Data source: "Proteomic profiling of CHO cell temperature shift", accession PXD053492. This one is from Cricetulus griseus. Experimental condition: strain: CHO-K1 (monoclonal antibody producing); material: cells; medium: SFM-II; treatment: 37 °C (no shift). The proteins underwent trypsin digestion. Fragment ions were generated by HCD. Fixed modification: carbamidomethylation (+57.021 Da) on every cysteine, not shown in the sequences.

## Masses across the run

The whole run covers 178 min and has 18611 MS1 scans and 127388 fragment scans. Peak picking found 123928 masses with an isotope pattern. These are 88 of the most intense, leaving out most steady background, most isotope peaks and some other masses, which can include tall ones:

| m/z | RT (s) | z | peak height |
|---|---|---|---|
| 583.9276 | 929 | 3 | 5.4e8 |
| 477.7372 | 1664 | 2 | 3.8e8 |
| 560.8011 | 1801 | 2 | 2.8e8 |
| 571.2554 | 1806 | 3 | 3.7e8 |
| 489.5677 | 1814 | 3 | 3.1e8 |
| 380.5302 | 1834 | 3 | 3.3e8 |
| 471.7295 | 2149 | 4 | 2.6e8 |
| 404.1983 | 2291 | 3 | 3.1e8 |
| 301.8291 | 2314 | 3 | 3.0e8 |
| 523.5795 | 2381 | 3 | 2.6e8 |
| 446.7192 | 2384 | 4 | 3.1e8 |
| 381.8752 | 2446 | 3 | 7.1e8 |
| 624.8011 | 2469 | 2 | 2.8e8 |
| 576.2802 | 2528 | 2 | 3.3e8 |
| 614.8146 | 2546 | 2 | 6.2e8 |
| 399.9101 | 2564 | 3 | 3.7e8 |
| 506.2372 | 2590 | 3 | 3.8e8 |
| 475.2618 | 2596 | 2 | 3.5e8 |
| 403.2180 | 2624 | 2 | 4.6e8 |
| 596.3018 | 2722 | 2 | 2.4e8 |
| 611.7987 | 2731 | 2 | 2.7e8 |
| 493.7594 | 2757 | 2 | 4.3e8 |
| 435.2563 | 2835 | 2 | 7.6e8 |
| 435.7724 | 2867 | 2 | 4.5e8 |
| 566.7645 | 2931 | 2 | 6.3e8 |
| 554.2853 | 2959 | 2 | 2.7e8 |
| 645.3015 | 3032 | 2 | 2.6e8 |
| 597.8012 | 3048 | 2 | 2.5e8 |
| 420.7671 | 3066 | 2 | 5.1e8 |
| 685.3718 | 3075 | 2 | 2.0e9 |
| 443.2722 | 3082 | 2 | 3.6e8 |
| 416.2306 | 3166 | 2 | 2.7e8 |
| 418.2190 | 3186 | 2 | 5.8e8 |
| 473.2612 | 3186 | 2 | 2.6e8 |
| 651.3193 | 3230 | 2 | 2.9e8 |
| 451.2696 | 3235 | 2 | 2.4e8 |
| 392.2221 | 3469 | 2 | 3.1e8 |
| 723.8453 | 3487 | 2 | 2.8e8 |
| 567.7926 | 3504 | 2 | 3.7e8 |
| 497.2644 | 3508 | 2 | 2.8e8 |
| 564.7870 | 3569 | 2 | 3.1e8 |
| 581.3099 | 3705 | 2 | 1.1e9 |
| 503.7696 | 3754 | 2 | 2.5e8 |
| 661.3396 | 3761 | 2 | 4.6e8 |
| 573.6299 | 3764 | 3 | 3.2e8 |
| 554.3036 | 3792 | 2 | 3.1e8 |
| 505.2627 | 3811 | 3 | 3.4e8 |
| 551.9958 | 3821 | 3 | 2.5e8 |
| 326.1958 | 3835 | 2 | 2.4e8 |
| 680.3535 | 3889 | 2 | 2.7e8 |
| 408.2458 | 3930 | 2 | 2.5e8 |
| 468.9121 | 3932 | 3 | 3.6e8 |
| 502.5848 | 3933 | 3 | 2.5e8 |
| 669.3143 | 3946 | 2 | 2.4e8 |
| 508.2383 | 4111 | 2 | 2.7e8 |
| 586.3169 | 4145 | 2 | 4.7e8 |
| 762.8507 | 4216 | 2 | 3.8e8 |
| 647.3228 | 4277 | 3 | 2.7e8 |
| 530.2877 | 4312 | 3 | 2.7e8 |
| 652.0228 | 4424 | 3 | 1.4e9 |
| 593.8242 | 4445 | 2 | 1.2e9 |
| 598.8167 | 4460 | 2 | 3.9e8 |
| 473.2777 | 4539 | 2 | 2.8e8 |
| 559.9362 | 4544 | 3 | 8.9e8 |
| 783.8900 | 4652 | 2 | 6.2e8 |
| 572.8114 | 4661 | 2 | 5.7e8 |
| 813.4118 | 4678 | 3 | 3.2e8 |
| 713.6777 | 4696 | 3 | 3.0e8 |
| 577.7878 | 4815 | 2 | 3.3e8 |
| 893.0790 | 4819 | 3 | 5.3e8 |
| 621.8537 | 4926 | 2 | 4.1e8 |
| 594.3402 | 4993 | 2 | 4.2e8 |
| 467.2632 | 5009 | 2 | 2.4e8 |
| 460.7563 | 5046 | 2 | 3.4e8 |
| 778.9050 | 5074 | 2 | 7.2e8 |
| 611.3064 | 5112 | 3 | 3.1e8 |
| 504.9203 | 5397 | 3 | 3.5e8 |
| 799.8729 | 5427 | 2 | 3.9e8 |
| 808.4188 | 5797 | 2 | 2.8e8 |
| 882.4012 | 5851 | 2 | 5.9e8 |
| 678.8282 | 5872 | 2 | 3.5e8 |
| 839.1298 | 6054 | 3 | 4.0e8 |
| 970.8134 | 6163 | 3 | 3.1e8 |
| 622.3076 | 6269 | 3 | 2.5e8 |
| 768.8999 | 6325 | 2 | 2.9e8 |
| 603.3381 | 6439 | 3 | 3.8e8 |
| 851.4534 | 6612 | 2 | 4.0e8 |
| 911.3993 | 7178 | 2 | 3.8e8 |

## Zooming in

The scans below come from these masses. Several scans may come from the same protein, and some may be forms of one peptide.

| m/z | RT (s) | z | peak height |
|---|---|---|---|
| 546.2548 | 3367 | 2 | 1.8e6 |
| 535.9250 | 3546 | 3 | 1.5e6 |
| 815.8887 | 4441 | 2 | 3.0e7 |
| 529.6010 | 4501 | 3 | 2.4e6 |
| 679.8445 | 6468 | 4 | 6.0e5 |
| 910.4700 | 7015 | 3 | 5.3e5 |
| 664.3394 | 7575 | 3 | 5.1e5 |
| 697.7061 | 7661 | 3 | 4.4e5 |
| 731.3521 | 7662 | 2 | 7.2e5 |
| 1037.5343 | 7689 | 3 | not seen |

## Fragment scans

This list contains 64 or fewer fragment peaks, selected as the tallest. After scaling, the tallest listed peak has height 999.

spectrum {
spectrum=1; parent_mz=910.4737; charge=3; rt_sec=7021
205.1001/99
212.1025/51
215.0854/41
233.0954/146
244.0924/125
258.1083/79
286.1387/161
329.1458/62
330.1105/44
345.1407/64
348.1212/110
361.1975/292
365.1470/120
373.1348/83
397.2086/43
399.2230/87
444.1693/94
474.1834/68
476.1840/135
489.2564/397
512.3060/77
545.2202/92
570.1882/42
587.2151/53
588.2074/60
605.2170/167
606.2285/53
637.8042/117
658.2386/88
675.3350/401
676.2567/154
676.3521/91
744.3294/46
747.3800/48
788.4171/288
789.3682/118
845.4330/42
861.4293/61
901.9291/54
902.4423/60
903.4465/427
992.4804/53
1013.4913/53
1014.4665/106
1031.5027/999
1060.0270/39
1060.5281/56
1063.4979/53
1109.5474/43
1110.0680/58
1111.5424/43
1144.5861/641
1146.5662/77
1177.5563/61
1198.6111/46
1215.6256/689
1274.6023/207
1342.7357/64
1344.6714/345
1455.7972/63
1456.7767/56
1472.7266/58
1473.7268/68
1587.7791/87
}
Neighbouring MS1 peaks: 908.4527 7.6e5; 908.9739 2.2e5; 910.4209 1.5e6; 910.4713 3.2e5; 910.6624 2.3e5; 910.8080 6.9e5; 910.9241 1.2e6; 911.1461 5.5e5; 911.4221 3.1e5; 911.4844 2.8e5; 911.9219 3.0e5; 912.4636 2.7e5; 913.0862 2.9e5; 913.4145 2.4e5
Plausible peptides:
1) DAVLLVFVNKQDLPNAMNAAEITDK | 0.90
Peak annotations: 286.1387 = b3, 399.2230 = b4, 512.3060 = b5, 637.8042 = y12++, 676.3521 = y6, 747.3800 = y7, 861.4293 = y8, 992.4804 = y9, 1060.0270 = y19++, 1060.5281 = y19++ 13C, 1063.4979 = y10, 1177.5563 = y11, 1274.6023 = y12, 1342.7357 = b12
Probably co-isolated: MTDQEAIQDLWQWR (2+), giving 233.0954 = b2, 348.1212 = b3, 361.1975 = y2, 489.2564 = y3, 675.3350 = y4, 676.2567 = b6, 788.4171 = y5, 903.4465 = y6, 1031.5027 = y7, 1144.5861 = y8, 1215.6256 = y9, 1344.6714 = y10, 1472.7266 = y11

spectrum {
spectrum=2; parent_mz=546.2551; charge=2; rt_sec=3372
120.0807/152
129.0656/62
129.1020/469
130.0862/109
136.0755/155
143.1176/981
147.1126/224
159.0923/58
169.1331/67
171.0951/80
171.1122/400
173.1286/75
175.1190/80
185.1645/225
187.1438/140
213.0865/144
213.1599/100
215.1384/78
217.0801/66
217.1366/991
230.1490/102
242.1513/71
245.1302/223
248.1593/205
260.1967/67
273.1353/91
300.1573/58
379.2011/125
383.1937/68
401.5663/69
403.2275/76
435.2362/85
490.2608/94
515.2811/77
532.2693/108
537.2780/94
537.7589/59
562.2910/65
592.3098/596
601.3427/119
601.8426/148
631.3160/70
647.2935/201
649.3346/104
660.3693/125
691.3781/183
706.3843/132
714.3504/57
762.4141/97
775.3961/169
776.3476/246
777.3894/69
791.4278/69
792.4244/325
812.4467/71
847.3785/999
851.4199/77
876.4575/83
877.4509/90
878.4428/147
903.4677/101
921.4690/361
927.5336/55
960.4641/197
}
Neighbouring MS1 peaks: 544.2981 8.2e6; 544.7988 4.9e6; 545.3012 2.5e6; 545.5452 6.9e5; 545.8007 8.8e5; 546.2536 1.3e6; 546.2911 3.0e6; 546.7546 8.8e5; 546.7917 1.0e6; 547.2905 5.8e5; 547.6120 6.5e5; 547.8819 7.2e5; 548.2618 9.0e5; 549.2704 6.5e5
Plausible peptides:
1) MLAEDELRD | 0.99
Peak annotations: 217.1366 = a2, 245.1302 = b2, 403.2275 = y3, 532.2693 = y4, 647.2935 = y5, 776.3476 = y6, 847.3785 = y7, 960.4641 = y8

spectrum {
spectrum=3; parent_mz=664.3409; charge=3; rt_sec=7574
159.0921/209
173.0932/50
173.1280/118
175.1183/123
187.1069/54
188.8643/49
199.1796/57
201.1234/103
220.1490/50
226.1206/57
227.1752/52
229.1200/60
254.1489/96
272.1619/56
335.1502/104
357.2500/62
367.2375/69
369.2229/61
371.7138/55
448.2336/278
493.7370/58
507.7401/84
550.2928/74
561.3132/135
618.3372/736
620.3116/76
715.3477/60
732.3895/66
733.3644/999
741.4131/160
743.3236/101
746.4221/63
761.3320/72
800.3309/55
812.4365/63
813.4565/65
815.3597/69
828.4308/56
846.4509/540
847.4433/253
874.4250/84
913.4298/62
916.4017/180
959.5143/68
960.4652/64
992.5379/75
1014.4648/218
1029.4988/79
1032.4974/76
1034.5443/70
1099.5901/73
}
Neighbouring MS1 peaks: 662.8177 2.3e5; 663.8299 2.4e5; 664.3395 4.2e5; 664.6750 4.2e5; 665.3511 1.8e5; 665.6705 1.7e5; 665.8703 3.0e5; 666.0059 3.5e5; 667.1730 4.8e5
Plausible peptides:
1) LSSQEESIGTLLDGIICR | 0.99
Peak annotations: 173.1280 = a2, 175.1183 = y1, 199.1796 = int LL-CO, 201.1234 = b2, 227.1752 = int LL, 229.1200 = int LD, 254.1489 = int IGT-H2O, 272.1619 = int IGT, 335.1502 = y2, 448.2336 = y3, 550.2928 = y10-H2O++, 561.3132 = y4, 618.3372 = y5, 715.3477 = y6-H2O, 733.3644 = y6, 743.3236 = b7-H2O, 761.3320 = b7, 828.4308 = y7-H2O, 846.4509 = y7, 874.4250 = b8, 913.4298 = b9-H2O, 1014.4648 = b10-H2O, 1032.4974 = b10, 1099.5901 = y10-H2O

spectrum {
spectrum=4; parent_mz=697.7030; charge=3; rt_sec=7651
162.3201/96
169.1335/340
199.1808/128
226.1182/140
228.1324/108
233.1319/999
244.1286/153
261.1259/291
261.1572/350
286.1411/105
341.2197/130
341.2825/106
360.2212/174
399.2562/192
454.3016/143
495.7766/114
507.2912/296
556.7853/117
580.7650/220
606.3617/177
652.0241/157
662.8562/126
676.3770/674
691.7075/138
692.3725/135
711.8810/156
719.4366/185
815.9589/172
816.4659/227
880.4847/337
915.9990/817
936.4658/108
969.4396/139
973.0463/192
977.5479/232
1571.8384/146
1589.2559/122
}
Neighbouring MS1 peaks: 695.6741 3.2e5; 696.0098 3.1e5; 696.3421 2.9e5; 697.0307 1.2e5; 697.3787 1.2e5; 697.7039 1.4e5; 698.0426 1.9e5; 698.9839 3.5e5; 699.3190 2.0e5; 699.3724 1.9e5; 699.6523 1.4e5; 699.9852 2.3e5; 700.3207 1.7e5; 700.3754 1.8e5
Plausible peptides:
1) M(ox)LAEDELRDAVLLVFVNK | 0.90
Peak annotations: 233.1319 = a2, 244.1286 = y2-NH3, 261.1259 = b2, 261.1572 = y2, 286.1411 = int DAV, 360.2212 = y3, 507.2912 = y4, 580.7650 = b10++, 606.3617 = y5, 676.3770 = precursor-CH4SO+++, 691.7075 = precursor-H2O+++, 719.4366 = y6, 815.9589 = y14++, 816.4659 = y14++ 13C, 880.4847 = y15++, 915.9990 = b16++

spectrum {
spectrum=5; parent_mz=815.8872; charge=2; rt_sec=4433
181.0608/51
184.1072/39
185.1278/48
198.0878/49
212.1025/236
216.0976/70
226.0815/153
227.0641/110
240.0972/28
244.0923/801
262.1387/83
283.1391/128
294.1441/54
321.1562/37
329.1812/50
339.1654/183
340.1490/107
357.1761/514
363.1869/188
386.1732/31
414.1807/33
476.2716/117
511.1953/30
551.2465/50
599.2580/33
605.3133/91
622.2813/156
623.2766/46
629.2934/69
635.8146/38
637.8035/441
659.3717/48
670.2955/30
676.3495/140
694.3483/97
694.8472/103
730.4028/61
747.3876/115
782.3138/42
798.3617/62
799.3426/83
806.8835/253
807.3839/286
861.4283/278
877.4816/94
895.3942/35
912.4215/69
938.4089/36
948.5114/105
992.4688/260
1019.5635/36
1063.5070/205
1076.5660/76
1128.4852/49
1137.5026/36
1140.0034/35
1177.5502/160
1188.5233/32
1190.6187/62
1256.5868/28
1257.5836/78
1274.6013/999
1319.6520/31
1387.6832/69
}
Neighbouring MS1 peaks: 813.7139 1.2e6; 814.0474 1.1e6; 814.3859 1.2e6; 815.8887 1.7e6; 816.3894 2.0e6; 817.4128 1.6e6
Compared with scan 1, the neutral mass is about 1098.64 Da lighter. The peaks in common include that scan's y6, y7, y8, y9, y10, y11, y12 and y12++. Moved by the same mass: scan 1's b12 to 244.0923 (b2 here).
Plausible peptides:
1) QDLPNAMNAAEITDK | 0.99
Peak annotations: 184.1072 = int PN-CO, 212.1025 = int PN, 216.0976 = a2, 226.0815 = b2-H2O, 227.0641 = b2-NH3, 244.0923 = b2, 262.1387 = y2, 283.1391 = int PNA, 329.1812 = a3, 339.1654 = b3-H2O, 340.1490 = b3-NH3, 357.1761 = b3, 363.1869 = y3, 414.1807 = int PNAM, 476.2716 = y4, 551.2465 = b5-NH3, 599.2580 = int PNAMNA, 605.3133 = y5, 622.2813 = b6-NH3, 629.2934 = y12-NH3++, 637.8035 = y12++, 676.3495 = y6, 694.3483 = y13++, 694.8472 = y13++ 13C, 747.3876 = y7, 806.8835 = precursor-H2O++, 807.3839 = precursor-H2O++ 13C, 861.4283 = y8, 938.4089 = b9-NH3, 992.4688 = y9, 1063.5070 = y10, 1137.5026 = b11-H2O, 1177.5502 = y11, 1256.5868 = y12-H2O, 1257.5836 = y12-NH3, 1274.6013 = y12, 1387.6832 = y13

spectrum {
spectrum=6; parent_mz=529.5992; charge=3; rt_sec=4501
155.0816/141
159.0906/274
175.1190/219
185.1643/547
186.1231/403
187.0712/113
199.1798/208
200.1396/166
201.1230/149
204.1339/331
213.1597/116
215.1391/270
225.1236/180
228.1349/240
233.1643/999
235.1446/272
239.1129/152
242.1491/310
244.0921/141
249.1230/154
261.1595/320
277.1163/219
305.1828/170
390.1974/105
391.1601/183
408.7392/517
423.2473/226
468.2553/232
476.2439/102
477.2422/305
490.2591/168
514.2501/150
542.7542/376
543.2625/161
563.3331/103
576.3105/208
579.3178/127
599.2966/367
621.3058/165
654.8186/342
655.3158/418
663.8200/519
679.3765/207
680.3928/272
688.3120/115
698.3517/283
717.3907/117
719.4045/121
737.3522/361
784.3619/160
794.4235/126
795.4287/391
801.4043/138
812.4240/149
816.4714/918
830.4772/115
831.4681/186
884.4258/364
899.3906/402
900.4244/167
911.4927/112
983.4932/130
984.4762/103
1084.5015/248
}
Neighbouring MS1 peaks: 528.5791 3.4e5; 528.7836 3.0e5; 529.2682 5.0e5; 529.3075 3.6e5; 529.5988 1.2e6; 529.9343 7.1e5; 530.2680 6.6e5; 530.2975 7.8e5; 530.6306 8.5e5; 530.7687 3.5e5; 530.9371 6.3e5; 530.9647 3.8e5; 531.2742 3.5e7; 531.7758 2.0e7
Plausible peptides:
1) LFELGKDYMNATGK | 0.99
Peak annotations: 186.1231 = y2-H2O, 204.1339 = y2, 233.1643 = a2, 261.1595 = b2, 305.1828 = y3, 390.1974 = b3, 490.2591 = y5, 514.2501 = y9++, 542.7542 = y10++, 599.2966 = y11++, 621.3058 = y6, 654.8186 = y12-H2O++, 655.3158 = y12-NH3++, 663.8200 = y12++, 737.3522 = y13++, 784.3619 = y7, 899.3906 = y8, 1084.5015 = y10

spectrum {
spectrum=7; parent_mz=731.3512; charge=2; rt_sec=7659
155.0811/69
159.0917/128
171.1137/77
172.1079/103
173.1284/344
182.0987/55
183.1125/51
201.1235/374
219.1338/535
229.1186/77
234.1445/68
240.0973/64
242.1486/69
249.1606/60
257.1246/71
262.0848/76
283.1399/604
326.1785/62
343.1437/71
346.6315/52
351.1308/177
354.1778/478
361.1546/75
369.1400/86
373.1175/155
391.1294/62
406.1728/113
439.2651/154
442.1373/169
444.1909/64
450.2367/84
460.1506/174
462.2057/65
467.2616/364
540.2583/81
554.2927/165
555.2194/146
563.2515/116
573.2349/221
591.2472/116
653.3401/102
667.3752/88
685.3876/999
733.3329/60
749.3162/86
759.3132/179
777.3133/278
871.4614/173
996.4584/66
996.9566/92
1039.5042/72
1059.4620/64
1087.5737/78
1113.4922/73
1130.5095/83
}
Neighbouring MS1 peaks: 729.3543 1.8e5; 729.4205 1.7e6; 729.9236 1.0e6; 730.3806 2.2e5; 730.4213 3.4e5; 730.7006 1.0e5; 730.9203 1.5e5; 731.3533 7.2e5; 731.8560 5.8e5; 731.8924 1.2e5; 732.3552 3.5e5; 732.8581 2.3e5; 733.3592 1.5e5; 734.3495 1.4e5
Plausible peptides:
1) ETCSLWPGQALSL | 0.99
Peak annotations: 155.0811 = int PG, 159.0917 = W immonium, 201.1235 = y2-H2O, 219.1338 = y2, 257.1246 = int GQA, 262.0848 = int TC, 283.1399 = int PGQ, 343.1437 = int CSL-H2O, 354.1778 = int PGQA, 361.1546 = int CSL, 373.1175 = b3-H2O, 391.1294 = b3, 460.1506 = b4-H2O, 462.2057 = int TCSL, 467.2616 = int PGQAL, 554.2927 = int PGQALS, 563.2515 = a5, 573.2349 = b5-H2O, 591.2472 = b5, 667.3752 = y7-H2O, 685.3876 = y7, 759.3132 = b6-H2O, 777.3133 = b6, 871.4614 = y8, 1059.4620 = b9, 1130.5095 = b10

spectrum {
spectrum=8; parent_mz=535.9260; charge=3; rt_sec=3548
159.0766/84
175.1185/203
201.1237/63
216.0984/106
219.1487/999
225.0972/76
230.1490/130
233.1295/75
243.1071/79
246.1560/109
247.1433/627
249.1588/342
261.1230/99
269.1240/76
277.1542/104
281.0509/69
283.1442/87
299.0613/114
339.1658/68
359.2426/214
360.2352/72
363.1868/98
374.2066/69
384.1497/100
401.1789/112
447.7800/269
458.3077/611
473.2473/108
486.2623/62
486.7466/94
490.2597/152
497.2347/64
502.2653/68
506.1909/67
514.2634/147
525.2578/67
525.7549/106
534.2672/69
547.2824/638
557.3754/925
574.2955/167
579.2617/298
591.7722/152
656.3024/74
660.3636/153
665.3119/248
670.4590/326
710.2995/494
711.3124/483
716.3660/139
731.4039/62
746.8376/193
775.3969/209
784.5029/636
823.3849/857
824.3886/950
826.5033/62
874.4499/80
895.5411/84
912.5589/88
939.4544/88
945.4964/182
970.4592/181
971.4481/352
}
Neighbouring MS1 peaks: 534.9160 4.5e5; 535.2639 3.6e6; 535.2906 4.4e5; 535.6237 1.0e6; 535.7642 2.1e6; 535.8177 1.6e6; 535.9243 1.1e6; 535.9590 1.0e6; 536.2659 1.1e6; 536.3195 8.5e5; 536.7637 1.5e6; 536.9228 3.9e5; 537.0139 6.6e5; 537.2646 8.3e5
Plausible peptides:
1) IYFDQDLHTNSPR | 0.90
Peak annotations: 175.1185 = y1, 249.1588 = a2, 277.1542 = b2, 473.2473 = y4, 525.2578 = y9-H2O++, 525.7549 = y9-NH3++, 534.2672 = y9++, 574.2955 = y5, 591.7722 = y10++, 656.3024 = y11-H2O++, 665.3119 = y11++, 746.8376 = y12++, 939.4544 = y8
Probably co-isolated: ASQNLVVLAR (2+), giving 159.0766 = b2, 246.1560 = y2, 359.2426 = y3, 401.1789 = b4, 458.3077 = y4, 514.2634 = b5, 557.3754 = y5, 670.4590 = y6, 784.5029 = y7, 912.5589 = y8

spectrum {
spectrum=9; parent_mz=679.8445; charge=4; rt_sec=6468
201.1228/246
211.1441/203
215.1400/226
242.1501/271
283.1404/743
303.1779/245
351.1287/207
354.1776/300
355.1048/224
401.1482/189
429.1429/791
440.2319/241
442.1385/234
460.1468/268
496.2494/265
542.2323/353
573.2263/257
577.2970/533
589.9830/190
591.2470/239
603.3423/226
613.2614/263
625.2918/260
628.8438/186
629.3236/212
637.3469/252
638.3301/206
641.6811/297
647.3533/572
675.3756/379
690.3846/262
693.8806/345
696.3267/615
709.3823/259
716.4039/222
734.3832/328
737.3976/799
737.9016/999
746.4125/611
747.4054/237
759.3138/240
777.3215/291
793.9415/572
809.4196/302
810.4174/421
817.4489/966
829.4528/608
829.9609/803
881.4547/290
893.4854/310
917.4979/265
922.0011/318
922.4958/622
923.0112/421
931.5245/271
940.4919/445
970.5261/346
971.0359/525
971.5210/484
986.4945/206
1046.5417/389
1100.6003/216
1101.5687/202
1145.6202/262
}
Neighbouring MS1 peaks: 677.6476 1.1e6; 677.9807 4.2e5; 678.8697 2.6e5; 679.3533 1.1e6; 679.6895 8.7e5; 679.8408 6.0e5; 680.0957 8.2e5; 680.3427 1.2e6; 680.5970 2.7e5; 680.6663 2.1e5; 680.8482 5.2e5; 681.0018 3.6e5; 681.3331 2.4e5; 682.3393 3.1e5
Plausible peptides:
1) ETCSLWPGQALSLQVEQVLHHQR | 0.99
Peak annotations: 283.1404 = int PGQ, 303.1779 = y2, 354.1776 = int PGQA, 440.2319 = y3, 460.1468 = b4-H2O, 573.2263 = b5-H2O, 577.2970 = y4, 591.2470 = b5, 637.3469 = y10++, 647.3533 = y17+++, 690.3846 = y5, 693.8806 = y11++, 709.3823 = y18+++, 737.3976 = y12++, 737.9016 = y12++ 13C, 759.3138 = b6-H2O, 777.3215 = b6, 793.9415 = y13++, 829.4528 = y14++, 829.9609 = y14++ 13C, 893.4854 = y15++, 917.4979 = y7, 922.0011 = y16++, 922.4958 = y16++ 13C, 970.5261 = y17++, 971.0359 = y17++ 13C, 1046.5417 = y8, 1145.6202 = y9

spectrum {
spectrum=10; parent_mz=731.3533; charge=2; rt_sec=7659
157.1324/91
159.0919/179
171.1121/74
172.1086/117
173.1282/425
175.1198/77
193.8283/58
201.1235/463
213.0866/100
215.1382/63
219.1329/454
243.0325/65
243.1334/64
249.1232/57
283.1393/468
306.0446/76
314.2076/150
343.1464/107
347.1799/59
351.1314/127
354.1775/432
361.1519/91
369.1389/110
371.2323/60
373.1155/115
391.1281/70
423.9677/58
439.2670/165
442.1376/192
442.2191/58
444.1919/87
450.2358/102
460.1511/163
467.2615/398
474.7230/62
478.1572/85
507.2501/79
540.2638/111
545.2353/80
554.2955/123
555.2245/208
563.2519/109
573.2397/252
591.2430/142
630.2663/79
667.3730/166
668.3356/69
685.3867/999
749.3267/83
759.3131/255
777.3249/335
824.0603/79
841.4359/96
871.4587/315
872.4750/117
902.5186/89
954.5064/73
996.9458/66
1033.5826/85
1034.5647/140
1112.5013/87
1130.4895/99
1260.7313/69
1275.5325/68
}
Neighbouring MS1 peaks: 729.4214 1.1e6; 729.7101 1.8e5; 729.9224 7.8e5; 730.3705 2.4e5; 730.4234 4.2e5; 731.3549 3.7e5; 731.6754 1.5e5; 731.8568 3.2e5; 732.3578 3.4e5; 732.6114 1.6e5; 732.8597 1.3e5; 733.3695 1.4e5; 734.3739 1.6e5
Same precursor as scan 7 and at about the same time. Recurring here: that scan's b3, b5, b6, b10, y2, y7 and y8.
Plausible peptides:
1) ETCSLWPGQALSL | 0.99
Peak annotations: 159.0919 = W immonium, 201.1235 = y2-H2O, 213.0866 = b2-H2O, 219.1329 = y2, 283.1393 = int PGQ, 314.2076 = y3-H2O, 354.1775 = int PGQA, 361.1519 = int CSL, 373.1155 = b3-H2O, 391.1281 = b3, 460.1511 = b4-H2O, 467.2615 = int PGQAL, 478.1572 = b4, 554.2955 = int PGQALS, 563.2519 = a5, 573.2397 = b5-H2O, 591.2430 = b5, 667.3730 = y7-H2O, 685.3867 = y7, 749.3267 = a6, 759.3131 = b6-H2O, 777.3249 = b6, 871.4587 = y8, 1130.4895 = b10

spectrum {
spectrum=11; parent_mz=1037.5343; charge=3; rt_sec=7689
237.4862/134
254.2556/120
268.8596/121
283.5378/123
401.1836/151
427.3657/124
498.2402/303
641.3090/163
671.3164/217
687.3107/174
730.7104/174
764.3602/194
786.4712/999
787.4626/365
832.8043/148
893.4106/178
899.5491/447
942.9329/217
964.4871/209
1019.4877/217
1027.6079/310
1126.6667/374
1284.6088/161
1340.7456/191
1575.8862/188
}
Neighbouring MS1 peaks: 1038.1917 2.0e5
Plausible peptides:
1) AFSDPFVEAEKSNLAYDVVQLPTGLTGIK picked at isotope +1 | 0.55
2) AFSDPFVEAEKSNIAYDVVQLPTGLTGIK picked at isotope +1 | 0.20
3) AFSDPFVEAEKSN(deam)LAYDVVQLPTGLTGIK | 0.15
Peak annotations (top candidate): 764.3602 = b7, 786.4712 = y8, 893.4106 = b8, 899.5491 = y9, 942.9329 = b17++, 1027.6079 = y10, 1126.6667 = y11

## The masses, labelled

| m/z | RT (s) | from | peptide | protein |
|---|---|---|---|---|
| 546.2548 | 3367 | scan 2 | MLAEDELRD | ADP-ribosylation factor (A0A8C2LD38) |
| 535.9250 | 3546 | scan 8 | IYFDQDLHTNSPR | Pisd |
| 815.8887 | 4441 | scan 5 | QDLPNAMNAAEITDK | ADP-ribosylation factor (A0A8C2LD38) |
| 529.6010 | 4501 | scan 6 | LFELGKDYMNATGK | Nmnat1 |
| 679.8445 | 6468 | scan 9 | ETCSLWPGQALSLQVEQVLHHQR | Srm |
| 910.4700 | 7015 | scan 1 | DAVLLVFVNKQDLPNAMNAAEITDK | ADP-ribosylation factor (A0A8C2LD38) |
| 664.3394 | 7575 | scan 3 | LSSQEESIGTLLDGIICR | EKC/KEOPS complex subunit TPRKB (A0A061HZ40) |
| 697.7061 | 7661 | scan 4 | M(ox)LAEDELRDAVLLVFVNK | ADP-ribosylation factor (A0A8C2LD38) |
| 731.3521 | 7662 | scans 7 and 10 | ETCSLWPGQALSL | Srm |
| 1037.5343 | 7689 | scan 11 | AFSDPFVEAEKSNLAYDVVQLPTGLTGIK picked at isotope +1 (I or L uncertain) | Hspa4 |

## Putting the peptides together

- Scans 1, 2, 4 and 5: 4 peptides of ADP-ribosylation factor (LOC103163515, A0A8C2LD38). These scans cover residues 110-142 of its 181 residues.
- Scans 7, 9 and 10: 2 peptides of Spermidine synthase (Srm, A0A8C2M5T6). These scans cover residues 23-45 of its 302 residues.